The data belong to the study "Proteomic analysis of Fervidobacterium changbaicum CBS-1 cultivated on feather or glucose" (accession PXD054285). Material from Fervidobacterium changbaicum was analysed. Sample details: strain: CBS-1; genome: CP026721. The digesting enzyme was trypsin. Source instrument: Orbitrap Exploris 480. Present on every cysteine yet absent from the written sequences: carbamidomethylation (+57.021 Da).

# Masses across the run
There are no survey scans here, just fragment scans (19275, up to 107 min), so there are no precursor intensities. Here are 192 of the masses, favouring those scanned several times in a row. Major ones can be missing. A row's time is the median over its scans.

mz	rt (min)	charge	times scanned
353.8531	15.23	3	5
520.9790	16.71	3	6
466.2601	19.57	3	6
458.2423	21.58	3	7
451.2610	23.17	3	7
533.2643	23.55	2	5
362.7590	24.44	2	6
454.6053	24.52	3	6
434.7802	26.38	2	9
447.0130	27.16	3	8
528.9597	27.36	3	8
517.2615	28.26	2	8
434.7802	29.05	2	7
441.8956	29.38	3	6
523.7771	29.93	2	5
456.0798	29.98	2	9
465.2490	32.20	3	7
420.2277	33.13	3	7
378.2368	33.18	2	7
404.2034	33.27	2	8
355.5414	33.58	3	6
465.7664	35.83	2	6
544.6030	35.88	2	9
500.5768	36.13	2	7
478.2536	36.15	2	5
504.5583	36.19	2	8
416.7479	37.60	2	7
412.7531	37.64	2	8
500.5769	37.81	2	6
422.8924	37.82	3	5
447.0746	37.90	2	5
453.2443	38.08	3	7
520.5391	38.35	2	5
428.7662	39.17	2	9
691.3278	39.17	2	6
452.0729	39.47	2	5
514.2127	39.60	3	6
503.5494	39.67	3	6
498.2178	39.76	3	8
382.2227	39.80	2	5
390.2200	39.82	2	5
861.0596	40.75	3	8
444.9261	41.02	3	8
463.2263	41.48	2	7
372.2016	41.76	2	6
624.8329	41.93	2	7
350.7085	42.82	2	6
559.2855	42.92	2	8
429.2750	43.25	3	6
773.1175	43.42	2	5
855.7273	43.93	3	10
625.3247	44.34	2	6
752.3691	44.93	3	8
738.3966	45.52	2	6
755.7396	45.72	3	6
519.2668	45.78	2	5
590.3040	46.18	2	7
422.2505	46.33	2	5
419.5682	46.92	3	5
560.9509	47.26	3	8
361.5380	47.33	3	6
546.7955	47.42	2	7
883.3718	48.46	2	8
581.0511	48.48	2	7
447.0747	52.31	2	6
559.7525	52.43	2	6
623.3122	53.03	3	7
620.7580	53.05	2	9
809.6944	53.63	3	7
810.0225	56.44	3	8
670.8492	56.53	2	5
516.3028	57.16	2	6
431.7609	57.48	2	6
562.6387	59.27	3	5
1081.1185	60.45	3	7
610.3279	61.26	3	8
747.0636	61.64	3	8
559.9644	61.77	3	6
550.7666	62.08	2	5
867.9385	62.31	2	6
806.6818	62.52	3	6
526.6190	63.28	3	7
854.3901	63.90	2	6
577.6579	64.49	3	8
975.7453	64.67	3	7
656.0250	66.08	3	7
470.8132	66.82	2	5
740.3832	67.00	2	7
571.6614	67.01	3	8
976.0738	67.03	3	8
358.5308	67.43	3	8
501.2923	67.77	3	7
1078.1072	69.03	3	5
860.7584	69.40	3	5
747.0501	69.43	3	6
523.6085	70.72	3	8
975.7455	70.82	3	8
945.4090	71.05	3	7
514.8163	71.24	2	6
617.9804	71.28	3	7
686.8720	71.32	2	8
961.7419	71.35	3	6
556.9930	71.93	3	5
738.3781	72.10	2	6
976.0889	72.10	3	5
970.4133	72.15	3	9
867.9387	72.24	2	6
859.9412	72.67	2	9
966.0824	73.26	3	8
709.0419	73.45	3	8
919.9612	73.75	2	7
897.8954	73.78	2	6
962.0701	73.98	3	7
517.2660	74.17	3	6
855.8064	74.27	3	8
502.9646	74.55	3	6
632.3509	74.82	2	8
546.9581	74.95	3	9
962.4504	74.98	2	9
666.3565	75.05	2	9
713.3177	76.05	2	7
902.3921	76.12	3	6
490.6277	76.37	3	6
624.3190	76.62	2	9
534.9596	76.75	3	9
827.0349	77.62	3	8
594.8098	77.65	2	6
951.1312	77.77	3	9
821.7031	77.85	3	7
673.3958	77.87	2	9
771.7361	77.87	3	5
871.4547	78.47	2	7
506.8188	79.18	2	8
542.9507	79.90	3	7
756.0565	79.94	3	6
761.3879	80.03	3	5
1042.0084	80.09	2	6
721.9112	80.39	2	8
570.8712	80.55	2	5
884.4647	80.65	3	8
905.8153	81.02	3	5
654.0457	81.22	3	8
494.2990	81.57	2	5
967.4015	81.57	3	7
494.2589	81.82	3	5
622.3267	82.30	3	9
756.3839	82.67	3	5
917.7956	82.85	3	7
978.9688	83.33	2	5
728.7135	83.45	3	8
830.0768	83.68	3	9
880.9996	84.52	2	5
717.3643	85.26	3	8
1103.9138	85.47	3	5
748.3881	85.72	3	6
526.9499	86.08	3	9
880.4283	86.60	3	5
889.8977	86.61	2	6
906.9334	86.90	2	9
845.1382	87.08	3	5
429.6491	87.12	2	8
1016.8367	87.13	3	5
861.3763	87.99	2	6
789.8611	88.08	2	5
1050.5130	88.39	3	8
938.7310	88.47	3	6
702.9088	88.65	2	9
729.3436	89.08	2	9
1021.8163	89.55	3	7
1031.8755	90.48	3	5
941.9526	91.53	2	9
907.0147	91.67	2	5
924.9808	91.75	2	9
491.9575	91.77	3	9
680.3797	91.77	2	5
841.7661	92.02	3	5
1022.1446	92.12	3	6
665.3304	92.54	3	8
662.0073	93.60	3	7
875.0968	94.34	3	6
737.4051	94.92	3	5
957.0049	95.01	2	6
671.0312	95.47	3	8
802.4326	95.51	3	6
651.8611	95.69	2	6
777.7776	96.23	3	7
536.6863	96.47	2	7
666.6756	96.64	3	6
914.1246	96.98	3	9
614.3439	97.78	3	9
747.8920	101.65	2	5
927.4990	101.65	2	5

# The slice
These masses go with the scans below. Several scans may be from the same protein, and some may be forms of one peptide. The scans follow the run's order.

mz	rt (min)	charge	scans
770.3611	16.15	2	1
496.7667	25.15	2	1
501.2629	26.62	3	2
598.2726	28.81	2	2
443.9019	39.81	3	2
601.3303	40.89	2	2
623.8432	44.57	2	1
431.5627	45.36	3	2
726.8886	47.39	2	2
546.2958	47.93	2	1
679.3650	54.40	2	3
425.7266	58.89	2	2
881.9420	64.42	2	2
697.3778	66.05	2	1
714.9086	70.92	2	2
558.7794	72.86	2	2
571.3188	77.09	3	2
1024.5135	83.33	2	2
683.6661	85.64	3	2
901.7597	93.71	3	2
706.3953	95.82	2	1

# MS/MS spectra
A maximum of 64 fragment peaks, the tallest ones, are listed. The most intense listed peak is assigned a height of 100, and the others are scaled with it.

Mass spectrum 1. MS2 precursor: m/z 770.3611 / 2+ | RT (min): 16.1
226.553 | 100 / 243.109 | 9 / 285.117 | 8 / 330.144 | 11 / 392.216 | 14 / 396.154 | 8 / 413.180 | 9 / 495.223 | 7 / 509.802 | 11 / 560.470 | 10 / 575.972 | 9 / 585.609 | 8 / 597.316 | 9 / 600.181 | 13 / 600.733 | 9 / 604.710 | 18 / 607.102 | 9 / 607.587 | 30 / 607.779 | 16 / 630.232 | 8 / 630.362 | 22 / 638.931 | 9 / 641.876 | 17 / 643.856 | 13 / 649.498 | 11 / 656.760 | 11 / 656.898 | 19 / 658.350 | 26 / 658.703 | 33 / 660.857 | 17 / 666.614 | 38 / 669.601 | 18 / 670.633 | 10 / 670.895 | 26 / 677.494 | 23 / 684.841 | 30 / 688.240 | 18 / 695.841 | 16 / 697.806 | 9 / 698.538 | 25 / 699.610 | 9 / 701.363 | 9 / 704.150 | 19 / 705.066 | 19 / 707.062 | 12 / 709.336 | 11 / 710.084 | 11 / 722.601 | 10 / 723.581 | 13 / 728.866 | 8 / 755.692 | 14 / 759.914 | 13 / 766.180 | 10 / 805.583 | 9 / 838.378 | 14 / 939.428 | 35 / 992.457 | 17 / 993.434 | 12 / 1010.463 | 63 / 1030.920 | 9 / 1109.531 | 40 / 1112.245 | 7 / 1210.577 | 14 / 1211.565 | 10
Peaks accounted for:
ion	m/z
y4	392.216
y7	709.336
y8	838.378
y9	939.428
y10	1010.463
y11	1109.531
y12	1210.577
b3	243.109
b4	330.144
y10-H2O	992.457
y10-NH3	993.434
b5-H2O	413.180
ID: AGNSTVATETTDSTGK [0.99]
Protein: Carboxypeptidase regulatory-like domain-containing protein (CBS1_04235, A0ABX5QRC4)

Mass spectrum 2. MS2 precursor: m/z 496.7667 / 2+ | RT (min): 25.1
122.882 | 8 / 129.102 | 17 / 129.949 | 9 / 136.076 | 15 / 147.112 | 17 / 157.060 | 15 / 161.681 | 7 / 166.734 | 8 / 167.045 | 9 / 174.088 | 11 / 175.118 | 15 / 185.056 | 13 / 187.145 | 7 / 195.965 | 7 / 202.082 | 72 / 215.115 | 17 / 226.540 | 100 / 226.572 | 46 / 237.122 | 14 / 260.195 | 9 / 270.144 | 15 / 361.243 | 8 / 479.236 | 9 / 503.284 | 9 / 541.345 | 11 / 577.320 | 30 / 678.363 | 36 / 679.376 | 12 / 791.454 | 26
Peaks accounted for:
ion	m/z
y1	147.112
y2	260.195
y3	361.243
y5	577.320
y6	678.363
y7	791.454
b2	202.082
y1-H2O	129.102
b2-NH3	185.056
a2	174.088
ID: SNLTTDTIK [0.99]
Protein: Carboxypeptidase regulatory-like domain-containing protein (CBS1_04235, A0ABX5QRC4)

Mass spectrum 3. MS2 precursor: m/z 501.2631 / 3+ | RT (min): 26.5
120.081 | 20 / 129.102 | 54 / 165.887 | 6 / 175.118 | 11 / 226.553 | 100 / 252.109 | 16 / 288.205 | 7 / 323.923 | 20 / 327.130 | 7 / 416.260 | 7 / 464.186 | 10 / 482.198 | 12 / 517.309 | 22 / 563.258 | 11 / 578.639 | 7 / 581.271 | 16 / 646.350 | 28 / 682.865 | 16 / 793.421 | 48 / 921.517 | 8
Peaks accounted for:
ion	m/z
y1	175.118
y2	288.205
y3	416.260
y4	517.309
y5	646.350
y6	793.421
y7	921.517
y11^2	682.865
b2	252.109
b4	482.198
b5	581.271
b4-H2O	464.186
b5-H2O	563.258
Imm-F	120.081
ID: HNETVKFETQLR [0.99]
Protein: Carboxypeptidase regulatory-like domain-containing protein (CBS1_04235, A0ABX5QRC4)

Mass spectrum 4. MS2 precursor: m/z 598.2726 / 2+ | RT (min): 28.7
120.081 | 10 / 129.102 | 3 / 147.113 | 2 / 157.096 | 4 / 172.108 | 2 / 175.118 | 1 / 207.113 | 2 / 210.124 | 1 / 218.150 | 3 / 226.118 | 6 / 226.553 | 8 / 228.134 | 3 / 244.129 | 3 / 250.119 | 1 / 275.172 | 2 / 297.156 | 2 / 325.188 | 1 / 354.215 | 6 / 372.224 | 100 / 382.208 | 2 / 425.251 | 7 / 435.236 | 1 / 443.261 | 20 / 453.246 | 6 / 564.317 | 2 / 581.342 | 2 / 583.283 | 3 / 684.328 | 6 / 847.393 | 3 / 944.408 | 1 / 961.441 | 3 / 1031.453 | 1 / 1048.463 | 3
Peaks accounted for:
ion	m/z
y1	175.118
y5	583.283
y6	684.328
y7	847.393
y8	961.441
y9	1048.463
y8-NH3	944.408
a2	207.113
Imm-F	120.081
ID: FSNYTSGTYR [0.90]
Protein: Carboxypeptidase regulatory-like domain-containing protein (CBS1_04235, A0ABX5QRC4)

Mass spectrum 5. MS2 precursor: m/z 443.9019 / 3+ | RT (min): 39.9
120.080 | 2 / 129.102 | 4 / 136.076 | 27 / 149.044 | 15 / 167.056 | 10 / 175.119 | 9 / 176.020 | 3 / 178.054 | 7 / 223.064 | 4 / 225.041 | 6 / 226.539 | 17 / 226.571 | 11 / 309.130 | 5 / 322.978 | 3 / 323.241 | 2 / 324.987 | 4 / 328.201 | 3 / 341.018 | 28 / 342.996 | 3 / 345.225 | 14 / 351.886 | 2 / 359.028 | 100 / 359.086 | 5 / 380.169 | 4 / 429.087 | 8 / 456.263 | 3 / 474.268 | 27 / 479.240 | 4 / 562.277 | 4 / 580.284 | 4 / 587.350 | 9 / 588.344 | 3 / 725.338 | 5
Peaks accounted for:
ion	m/z
y1	175.119
y3	345.225
y4	474.268
y5	587.350
b3	309.130
b4	380.169
b5	479.240
b6	580.284
y3-NH3	328.201
y4-H2O	456.263
b6-H2O	562.277
b7-H2O	725.338
Imm-Y	136.076
ID: NGHAVTYIEGLR [0.99]
Protein: Carboxypeptidase regulatory-like domain-containing protein (CBS1_04235, A0ABX5QRC4)

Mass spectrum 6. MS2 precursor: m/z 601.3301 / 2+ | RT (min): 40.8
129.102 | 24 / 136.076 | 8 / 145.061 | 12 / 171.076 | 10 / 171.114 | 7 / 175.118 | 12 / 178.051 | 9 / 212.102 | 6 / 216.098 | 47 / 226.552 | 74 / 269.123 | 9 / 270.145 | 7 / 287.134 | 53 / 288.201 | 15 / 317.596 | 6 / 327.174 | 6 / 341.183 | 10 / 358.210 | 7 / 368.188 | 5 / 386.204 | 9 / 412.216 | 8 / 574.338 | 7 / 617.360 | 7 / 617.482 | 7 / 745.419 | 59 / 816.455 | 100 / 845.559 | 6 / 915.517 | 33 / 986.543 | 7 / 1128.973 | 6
Peaks accounted for:
ion	m/z
y1	175.118
y2	288.201
y5	617.360
y7	745.419
y8	816.455
y9	915.517
b2	145.061
b3	216.098
b4	287.134
b5	386.204
b4-H2O	269.123
b5-H2O	368.188
a5	358.210
internal AV	171.114
ID: SGAAVAGATVELR [0.99]
Protein: Carboxypeptidase regulatory-like domain-containing protein (CBS1_04235, A0ABX5QRC4)

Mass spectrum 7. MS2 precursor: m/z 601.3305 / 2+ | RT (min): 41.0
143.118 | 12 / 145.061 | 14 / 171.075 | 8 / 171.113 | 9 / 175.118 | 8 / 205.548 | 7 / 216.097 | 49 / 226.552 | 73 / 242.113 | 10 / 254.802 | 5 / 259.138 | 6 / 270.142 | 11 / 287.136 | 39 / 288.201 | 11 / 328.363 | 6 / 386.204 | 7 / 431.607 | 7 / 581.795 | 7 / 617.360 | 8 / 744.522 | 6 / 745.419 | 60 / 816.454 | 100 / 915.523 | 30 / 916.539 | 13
The same precursor as scan 6 and at about the same time. Recurring here: scan 6's b4, b5, y1, y2, y5, y7, y8 and y9.
Peaks accounted for:
ion	m/z
y1	175.118
y2	288.201
y5	617.360
y7	745.419
y8	816.454
y9	915.523
b2	145.061
b3	216.097
b4	287.136
b5	386.204
a4	259.138
internal AV-CO	143.118
internal AV	171.113
ID: SGAAVAGATVELR [0.99]
Protein: Carboxypeptidase regulatory-like domain-containing protein (CBS1_04235, A0ABX5QRC4)

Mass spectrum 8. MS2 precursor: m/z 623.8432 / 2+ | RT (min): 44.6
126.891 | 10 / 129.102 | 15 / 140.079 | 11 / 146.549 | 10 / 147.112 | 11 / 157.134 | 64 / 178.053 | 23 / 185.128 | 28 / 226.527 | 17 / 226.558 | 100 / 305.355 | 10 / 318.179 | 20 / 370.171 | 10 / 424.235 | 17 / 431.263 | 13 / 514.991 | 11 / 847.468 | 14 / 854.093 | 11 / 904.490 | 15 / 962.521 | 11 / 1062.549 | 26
Peaks accounted for:
ion	m/z
y1	147.112
y3	318.179
y4	431.263
y8	847.468
y8^2	424.235
y9	904.490
y11	1062.549
b2	185.128
y1-H2O	129.102
a2	157.134
ID: AITGGPGYVIGNK [0.99]
Protein: Carboxypeptidase regulatory-like domain-containing protein (CBS1_04235, A0ABX5QRC4)

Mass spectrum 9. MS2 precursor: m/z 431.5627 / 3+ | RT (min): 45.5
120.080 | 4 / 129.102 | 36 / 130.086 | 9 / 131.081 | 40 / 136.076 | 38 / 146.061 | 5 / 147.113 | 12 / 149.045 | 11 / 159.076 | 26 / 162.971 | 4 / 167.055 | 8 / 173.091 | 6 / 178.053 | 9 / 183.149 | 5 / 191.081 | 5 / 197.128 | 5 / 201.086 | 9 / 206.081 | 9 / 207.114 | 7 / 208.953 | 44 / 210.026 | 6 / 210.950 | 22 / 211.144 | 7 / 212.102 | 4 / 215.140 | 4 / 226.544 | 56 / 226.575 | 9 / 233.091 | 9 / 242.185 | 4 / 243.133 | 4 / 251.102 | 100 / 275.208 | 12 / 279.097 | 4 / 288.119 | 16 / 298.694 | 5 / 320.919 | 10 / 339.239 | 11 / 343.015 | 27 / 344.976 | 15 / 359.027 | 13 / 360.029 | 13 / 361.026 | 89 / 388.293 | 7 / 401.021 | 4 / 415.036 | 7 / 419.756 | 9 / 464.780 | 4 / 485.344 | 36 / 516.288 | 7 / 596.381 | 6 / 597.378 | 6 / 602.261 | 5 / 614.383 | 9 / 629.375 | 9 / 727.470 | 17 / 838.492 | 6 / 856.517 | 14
Peaks accounted for:
ion	m/z
y1	147.113
y2	275.208
y3	388.293
y4	485.344
y5	614.383
y6	727.470
y7	856.517
b2	279.097
y1-H2O	129.102
y1-NH3	130.086
y5-H2O	596.381
y5-H2O^2	298.694
y7-H2O	838.492
y7-H2O^2	419.756
a2	251.102
internal SAE	288.119
internal PLK	339.239
Imm-Y	136.076
ID: DYSAELEPLKK [0.99]
Protein: Carboxypeptidase regulatory-like domain-containing protein (CBS1_04235, A0ABX5QRC4)

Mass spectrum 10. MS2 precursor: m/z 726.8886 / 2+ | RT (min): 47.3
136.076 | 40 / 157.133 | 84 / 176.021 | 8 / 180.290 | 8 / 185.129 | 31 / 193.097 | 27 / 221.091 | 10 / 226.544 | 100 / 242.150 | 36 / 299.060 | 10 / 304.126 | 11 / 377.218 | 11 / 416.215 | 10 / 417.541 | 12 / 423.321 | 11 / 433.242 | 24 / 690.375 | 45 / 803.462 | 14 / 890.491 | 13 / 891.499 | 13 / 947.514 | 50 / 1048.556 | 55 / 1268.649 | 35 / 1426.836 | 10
Peaks accounted for:
ion	m/z
y4	433.242
y7	690.375
y8	803.462
y9	890.491
y10	947.514
y11	1048.556
y13	1268.649
b2	185.129
b3	242.150
y4-NH3	416.215
a2	157.133
internal GY-CO	193.097
internal GY	221.091
Imm-Y	136.076
y9 iso1	891.499
ID: AIGYTGSISAVQSAK [0.99]
Protein: Carboxypeptidase regulatory-like domain-containing protein (CBS1_04235, A0ABX5QRC4)

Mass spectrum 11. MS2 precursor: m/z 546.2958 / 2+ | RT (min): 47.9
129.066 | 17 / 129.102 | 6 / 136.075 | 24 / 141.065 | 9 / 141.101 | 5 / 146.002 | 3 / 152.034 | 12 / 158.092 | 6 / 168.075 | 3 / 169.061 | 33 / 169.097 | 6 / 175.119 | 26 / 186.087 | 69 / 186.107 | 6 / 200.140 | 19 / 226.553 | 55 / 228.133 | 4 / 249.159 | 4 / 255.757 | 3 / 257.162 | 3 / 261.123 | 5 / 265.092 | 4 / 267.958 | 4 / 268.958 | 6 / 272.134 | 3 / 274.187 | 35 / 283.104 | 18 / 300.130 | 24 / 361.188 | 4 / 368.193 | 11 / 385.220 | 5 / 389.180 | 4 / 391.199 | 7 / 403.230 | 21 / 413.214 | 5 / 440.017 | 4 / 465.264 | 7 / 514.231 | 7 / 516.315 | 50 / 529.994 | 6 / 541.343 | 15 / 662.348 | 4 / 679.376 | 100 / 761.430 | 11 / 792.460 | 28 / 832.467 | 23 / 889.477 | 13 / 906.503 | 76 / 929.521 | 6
Peaks accounted for:
ion	m/z
y1	175.119
y2	274.187
y3	403.230
y4	516.315
y5	679.376
y6	792.460
y7	906.503
b2	186.087
b3	300.130
b4	413.214
y2-NH3	257.162
y3-H2O	385.220
y5-NH3	662.348
y7-NH3	889.477
b2-H2O	168.075
b2-NH3	169.061
b3-NH3	283.104
a2	158.092
a3	272.134
internal NL-CO	200.140
internal NL	228.133
internal NLY	391.199
Imm-Y	136.075
ID: GQNLYIEVR [0.99]
Protein: Carboxypeptidase regulatory-like domain-containing protein (CBS1_04235, A0ABX5QRC4)
Likely interfering peptide: YPAGYPGVIR, 2+, precursor 546.80. Ions: b2 261.123, b4 389.180, y5 541.343, y7 761.430, y8 832.467, y9 929.521

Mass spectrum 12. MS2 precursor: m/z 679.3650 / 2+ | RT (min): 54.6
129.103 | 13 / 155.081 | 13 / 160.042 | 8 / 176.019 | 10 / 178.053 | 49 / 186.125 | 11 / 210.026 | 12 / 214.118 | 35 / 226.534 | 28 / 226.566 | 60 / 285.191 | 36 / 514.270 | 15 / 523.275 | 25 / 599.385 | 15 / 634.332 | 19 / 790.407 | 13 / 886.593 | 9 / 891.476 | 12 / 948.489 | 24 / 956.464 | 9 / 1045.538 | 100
Peaks accounted for:
ion	m/z
y5	634.332
y7	790.407
y8	891.476
y9	948.489
y10	1045.538
y10^2	523.275
b3	214.118
y10-H2O^2	514.270
a2	129.103
a3	186.125
internal PG	155.081
ID: VGGVPGTGVFTNPR [0.90]
Protein: Carboxypeptidase regulatory-like domain-containing protein (CBS1_04235, A0ABX5QRC4)

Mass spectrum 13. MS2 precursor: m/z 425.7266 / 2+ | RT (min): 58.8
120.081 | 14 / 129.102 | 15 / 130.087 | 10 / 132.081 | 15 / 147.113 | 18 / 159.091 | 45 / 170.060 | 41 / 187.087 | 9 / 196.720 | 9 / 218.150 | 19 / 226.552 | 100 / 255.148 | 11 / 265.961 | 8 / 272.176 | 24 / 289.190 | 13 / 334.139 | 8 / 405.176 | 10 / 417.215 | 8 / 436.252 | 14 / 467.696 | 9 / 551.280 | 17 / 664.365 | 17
Peaks accounted for:
ion	m/z
y1	147.113
y2	218.150
y3	289.190
y4	436.252
y5	551.280
y6	664.365
y1-H2O	129.102
y1-NH3	130.087
a2	272.176
parent-NH3^2	417.215
internal DFA	334.139
internal DFAA	405.176
Imm-F	120.081
Imm-W	159.091
ID: WIDFAAK [0.99]
Protein: Carboxypeptidase regulatory-like domain-containing protein (CBS1_04235, A0ABX5QRC4)

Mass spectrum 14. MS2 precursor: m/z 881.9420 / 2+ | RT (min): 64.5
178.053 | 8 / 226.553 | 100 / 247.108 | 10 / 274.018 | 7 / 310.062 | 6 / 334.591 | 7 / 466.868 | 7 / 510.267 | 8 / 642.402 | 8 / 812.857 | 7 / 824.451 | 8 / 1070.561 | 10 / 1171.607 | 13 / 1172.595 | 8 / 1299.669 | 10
Peaks accounted for:
ion	m/z
y4	510.267
y9	1070.561
y10	1171.607
y11	1299.669
b2-H2O	247.108
ID: YTAGAQTGYNIIAYTR [0.90]
Protein: Carboxypeptidase regulatory-like domain-containing protein (CBS1_04235, A0ABX5QRC4)

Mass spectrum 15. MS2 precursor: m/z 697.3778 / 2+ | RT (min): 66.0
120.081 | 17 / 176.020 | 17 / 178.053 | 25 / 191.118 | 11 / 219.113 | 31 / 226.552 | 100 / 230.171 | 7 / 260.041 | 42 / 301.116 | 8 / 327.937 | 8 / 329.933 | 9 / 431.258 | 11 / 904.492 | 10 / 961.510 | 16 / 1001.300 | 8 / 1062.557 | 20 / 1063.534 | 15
Against scan 8, the neutral mass is about 147.07 Da heavier. The peaks in common include scan 8's y4, y9 and y11.
Peaks accounted for:
ion	m/z
y4	431.258
y9	904.492
y10	961.510
y11	1062.557
b2	219.113
a2	191.118
Imm-F	120.081
ID: FAITGGPGYVIGNK [0.90]
Protein: Carboxypeptidase regulatory-like domain-containing protein (CBS1_04235, A0ABX5QRC4)

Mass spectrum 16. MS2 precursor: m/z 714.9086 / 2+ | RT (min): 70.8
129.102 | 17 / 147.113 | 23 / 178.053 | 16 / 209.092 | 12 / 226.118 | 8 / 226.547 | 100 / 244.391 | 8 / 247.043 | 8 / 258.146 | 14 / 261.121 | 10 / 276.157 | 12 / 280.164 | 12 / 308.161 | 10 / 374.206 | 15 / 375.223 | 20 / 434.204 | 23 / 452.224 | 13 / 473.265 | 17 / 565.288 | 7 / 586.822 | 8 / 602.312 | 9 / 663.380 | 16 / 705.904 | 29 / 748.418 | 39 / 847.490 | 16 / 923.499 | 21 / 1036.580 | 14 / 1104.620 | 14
Peaks accounted for:
ion	m/z
y1	147.113
y2	276.157
y3	375.223
y6	748.418
y7	847.490
y10	1104.620
b2	226.118
y1-H2O	129.102
y2-H2O	258.146
b2-NH3	209.092
b3-NH3	308.161
b6-NH3	565.288
b7-H2O	663.380
b9-H2O	923.499
b10-H2O	1036.580
parent-H2O^2	705.904
internal PY	261.121
internal PYI	374.206
ID: QPVSGIVPYIVEK [0.99]
Protein: Carboxypeptidase regulatory-like domain-containing protein (CBS1_04235, A0ABX5QRC4)

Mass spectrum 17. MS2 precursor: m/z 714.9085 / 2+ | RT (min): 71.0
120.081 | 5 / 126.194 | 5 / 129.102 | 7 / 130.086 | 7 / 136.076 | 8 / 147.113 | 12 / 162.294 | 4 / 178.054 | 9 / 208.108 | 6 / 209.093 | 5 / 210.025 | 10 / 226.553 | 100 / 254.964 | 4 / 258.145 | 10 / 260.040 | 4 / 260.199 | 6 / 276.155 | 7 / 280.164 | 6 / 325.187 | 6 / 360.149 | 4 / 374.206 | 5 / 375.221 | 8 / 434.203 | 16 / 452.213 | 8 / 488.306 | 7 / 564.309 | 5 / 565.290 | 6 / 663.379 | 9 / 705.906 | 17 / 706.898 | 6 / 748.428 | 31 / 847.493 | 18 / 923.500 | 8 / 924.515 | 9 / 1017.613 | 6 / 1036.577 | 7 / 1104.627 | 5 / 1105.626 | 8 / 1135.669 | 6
The same precursor as scan 16 and at about the same time. The peaks in common include scan 16's y1, y2, y3, y6, y7 and y10.
Peaks accounted for:
ion	m/z
y1	147.113
y2	276.155
y3	375.221
y4	488.306
y6	748.428
y7	847.493
y10	1104.627
b3	325.187
y1-H2O	129.102
y1-NH3	130.086
y2-H2O	258.145
b2-H2O	208.108
b2-NH3	209.093
b5-NH3	452.213
b6-H2O	564.309
b6-NH3	565.290
b7-H2O	663.379
b9-H2O	923.500
b10-H2O	1036.577
parent-H2O^2	705.906
internal PYI	374.206
Imm-Y	136.076
ID: QPVSGIVPYIVEK [0.99]
Protein: Carboxypeptidase regulatory-like domain-containing protein (CBS1_04235, A0ABX5QRC4)

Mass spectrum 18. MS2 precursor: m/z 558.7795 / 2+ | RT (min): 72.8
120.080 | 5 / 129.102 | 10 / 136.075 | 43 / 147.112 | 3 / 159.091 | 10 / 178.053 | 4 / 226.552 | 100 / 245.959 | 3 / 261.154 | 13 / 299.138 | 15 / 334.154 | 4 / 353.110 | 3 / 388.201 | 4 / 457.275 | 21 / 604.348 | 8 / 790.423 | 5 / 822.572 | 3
Peaks accounted for:
ion	m/z
y1	147.112
y2	261.154
y4	457.275
y5	604.348
y6	790.423
y1-H2O	129.102
a2	299.138
internal WF	334.154
Imm-F	120.080
Imm-Y	136.075
Imm-W	159.091
ID: YYWFPVNK [0.99]
Protein: Carboxypeptidase regulatory-like domain-containing protein (CBS1_04235, A0ABX5QRC4)

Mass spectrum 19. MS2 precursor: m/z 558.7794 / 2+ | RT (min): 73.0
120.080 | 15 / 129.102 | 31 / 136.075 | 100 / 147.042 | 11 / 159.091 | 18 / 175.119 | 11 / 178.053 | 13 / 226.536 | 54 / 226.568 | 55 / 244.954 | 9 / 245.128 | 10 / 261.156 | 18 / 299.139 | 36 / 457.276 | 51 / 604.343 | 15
The same precursor as scan 18 and at about the same time. Shared peaks include scan 18's y2, y4 and y5.
Peaks accounted for:
ion	m/z
y2	261.156
y4	457.276
y5	604.343
y1-H2O	129.102
a2	299.139
internal FP	245.128
Imm-F	120.080
Imm-Y	136.075
Imm-W	159.091
ID: YYWFPVNK [0.90]
Protein: Carboxypeptidase regulatory-like domain-containing protein (CBS1_04235, A0ABX5QRC4)

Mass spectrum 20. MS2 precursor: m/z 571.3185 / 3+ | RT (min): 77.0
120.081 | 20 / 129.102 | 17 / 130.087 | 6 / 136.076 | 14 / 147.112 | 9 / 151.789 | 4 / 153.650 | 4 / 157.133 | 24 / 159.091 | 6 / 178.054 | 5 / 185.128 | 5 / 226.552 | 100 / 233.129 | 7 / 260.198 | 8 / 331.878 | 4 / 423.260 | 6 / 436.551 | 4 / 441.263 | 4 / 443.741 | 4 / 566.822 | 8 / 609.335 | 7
Peaks accounted for:
ion	m/z
y1	147.112
y2	260.198
y3	423.260
y4	609.335
b2	185.128
y1-H2O	129.102
y1-NH3	130.087
a2	157.133
Imm-Y	136.076
Imm-W	159.091
ID: AISKEYALNLWYLK [0.90]
Protein: Carboxypeptidase regulatory-like domain-containing protein (CBS1_04235, A0ABX5QRC4)

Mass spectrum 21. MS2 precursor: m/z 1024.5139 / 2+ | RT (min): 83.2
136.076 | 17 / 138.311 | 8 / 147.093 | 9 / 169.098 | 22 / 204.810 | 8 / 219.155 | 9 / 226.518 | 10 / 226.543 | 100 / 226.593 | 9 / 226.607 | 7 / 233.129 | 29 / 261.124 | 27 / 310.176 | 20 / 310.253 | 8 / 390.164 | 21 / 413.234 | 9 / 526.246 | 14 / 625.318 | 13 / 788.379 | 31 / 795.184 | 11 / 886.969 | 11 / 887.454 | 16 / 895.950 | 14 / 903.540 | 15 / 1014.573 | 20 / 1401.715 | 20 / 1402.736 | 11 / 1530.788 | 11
Peaks accounted for:
ion	m/z
y2	310.176
y4	526.246
y5	625.318
y6	788.379
y7	887.454
y13	1401.715
y14	1530.788
y16^2	895.950
b2-H2O	169.098
internal PYE	390.164
Imm-Y	136.076
ID: VSAPYEGTGSLVVYVTDYK [0.90]
Protein: Carboxypeptidase regulatory-like domain-containing protein (CBS1_04235, A0ABX5QRC4)

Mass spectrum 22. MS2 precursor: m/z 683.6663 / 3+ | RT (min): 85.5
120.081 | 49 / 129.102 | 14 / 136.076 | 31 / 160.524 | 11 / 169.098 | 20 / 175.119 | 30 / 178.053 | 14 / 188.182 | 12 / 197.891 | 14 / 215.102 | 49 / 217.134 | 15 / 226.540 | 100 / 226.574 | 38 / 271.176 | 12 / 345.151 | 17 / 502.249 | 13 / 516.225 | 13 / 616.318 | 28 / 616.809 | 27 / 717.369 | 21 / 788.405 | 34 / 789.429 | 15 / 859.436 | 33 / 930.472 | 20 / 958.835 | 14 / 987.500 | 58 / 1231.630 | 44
Peaks accounted for:
ion	m/z
y1	175.119
y5	717.369
y6	788.405
y7	859.436
y8	930.472
y9	987.500
y11	1231.630
y11^2	616.318
b2	215.102
Imm-F	120.081
Imm-Y	136.076
ID: VDANGFVDPFGAAAEIYHR [0.90]
Protein: Carboxypeptidase regulatory-like domain-containing protein (CBS1_04235, A0ABX5QRC4)

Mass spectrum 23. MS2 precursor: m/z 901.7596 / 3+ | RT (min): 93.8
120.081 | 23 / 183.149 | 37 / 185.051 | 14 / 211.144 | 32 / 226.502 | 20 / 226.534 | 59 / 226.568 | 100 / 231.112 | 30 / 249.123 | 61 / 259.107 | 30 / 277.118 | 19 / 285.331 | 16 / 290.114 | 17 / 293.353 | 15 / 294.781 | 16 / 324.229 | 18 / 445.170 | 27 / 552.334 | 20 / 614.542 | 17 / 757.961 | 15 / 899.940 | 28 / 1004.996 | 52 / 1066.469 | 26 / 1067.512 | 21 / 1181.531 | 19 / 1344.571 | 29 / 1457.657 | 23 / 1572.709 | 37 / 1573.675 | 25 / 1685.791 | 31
Peaks accounted for:
ion	m/z
y9	1181.531
y10	1344.571
y11	1457.657
y12	1572.709
y13	1685.791
y14^2	899.940
y16^2	1004.996
b2	277.118
b2-H2O	259.107
b4-H2O	445.170
a2	249.123
internal PI-CO	183.149
internal PI	211.144
internal PIL	324.229
Imm-F	120.081
ID: EFEGMTPILIDIYDQNDNRYEK [0.90]
Protein: Carboxypeptidase regulatory-like domain-containing protein (CBS1_04235, A0ABX5QRC4)

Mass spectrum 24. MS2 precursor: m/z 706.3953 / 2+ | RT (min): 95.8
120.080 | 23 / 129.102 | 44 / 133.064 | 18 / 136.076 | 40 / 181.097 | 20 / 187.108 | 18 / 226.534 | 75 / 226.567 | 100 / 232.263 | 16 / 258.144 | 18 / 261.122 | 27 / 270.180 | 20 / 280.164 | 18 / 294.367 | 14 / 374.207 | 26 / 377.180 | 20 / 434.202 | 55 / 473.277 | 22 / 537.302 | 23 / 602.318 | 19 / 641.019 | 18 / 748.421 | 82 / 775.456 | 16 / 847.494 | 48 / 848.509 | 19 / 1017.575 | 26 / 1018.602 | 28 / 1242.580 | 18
Peaks accounted for:
ion	m/z
y6	748.421
y7	847.494
y1-H2O	129.102
y2-H2O	258.144
b4-H2O	377.180
b5-H2O	434.202
a2	181.097
a3	280.164
internal GIV	270.180
internal PYI	374.207
internal IVPY	473.277
internal PYIVE	602.318
Imm-Y	136.076
ID: [Gln->pyro-Glu]-QPVSGIVPYIVEK [0.60]
Protein: Carboxypeptidase regulatory-like domain-containing protein (CBS1_04235, A0ABX5QRC4), if the peptide is right

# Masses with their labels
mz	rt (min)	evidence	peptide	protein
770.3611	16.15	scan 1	AGNSTVATETTDSTGK	Carboxypeptidase regulatory-like domain-containing protein (A0ABX5QRC4)
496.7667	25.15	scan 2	SNLTTDTIK	Carboxypeptidase regulatory-like domain-containing protein (A0ABX5QRC4)
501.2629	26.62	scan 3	HNETVKFETQLR	Carboxypeptidase regulatory-like domain-containing protein (A0ABX5QRC4)
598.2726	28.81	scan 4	FSNYTSGTYR	Carboxypeptidase regulatory-like domain-containing protein (A0ABX5QRC4)
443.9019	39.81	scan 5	NGHAVTYIEGLR	Carboxypeptidase regulatory-like domain-containing protein (A0ABX5QRC4)
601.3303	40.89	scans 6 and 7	SGAAVAGATVELR	Carboxypeptidase regulatory-like domain-containing protein (A0ABX5QRC4)
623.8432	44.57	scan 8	AITGGPGYVIGNK	Carboxypeptidase regulatory-like domain-containing protein (A0ABX5QRC4)
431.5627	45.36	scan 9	DYSAELEPLKK	Carboxypeptidase regulatory-like domain-containing protein (A0ABX5QRC4)
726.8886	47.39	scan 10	AIGYTGSISAVQSAK	Carboxypeptidase regulatory-like domain-containing protein (A0ABX5QRC4)
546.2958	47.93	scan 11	GQNLYIEVR	Carboxypeptidase regulatory-like domain-containing protein (A0ABX5QRC4)
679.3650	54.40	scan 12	VGGVPGTGVFTNPR	Carboxypeptidase regulatory-like domain-containing protein (A0ABX5QRC4)
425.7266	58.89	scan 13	WIDFAAK	Carboxypeptidase regulatory-like domain-containing protein (A0ABX5QRC4)
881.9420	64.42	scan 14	YTAGAQTGYNIIAYTR	Carboxypeptidase regulatory-like domain-containing protein (A0ABX5QRC4)
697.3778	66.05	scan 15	FAITGGPGYVIGNK	Carboxypeptidase regulatory-like domain-containing protein (A0ABX5QRC4)
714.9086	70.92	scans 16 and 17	QPVSGIVPYIVEK	Carboxypeptidase regulatory-like domain-containing protein (A0ABX5QRC4)
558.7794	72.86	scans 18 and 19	YYWFPVNK	Carboxypeptidase regulatory-like domain-containing protein (A0ABX5QRC4)
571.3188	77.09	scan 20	AISKEYALNLWYLK	Carboxypeptidase regulatory-like domain-containing protein (A0ABX5QRC4)
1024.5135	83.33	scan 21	VSAPYEGTGSLVVYVTDYK	Carboxypeptidase regulatory-like domain-containing protein (A0ABX5QRC4)
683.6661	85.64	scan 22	VDANGFVDPFGAAAEIYHR	Carboxypeptidase regulatory-like domain-containing protein (A0ABX5QRC4)
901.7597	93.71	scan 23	EFEGMTPILIDIYDQNDNRYEK	Carboxypeptidase regulatory-like domain-containing protein (A0ABX5QRC4)
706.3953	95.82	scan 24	[Gln->pyro-Glu]-QPVSGIVPYIVEK (uncertain)	Carboxypeptidase regulatory-like domain-containing protein (A0ABX5QRC4), if the peptide is right

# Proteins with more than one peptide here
- Scans 1, 2, 3, 4, 5, 6, 7, 8, 9, 10, 11, 12, 13, 14, 15, 16, 17, 18, 19, 20, 21, 22 and 23: 20 peptides of Carboxypeptidase regulatory-like domain-containing protein (CBS1_04235, A0ABX5QRC4). These scans cover residues 247-268, 293-340, 361-372, 375-386, 417-425, 430-494, 503-531, 550-558, 600-610, 719-735 and 774-792 of its 798 residues. Scan 24 may belong here too.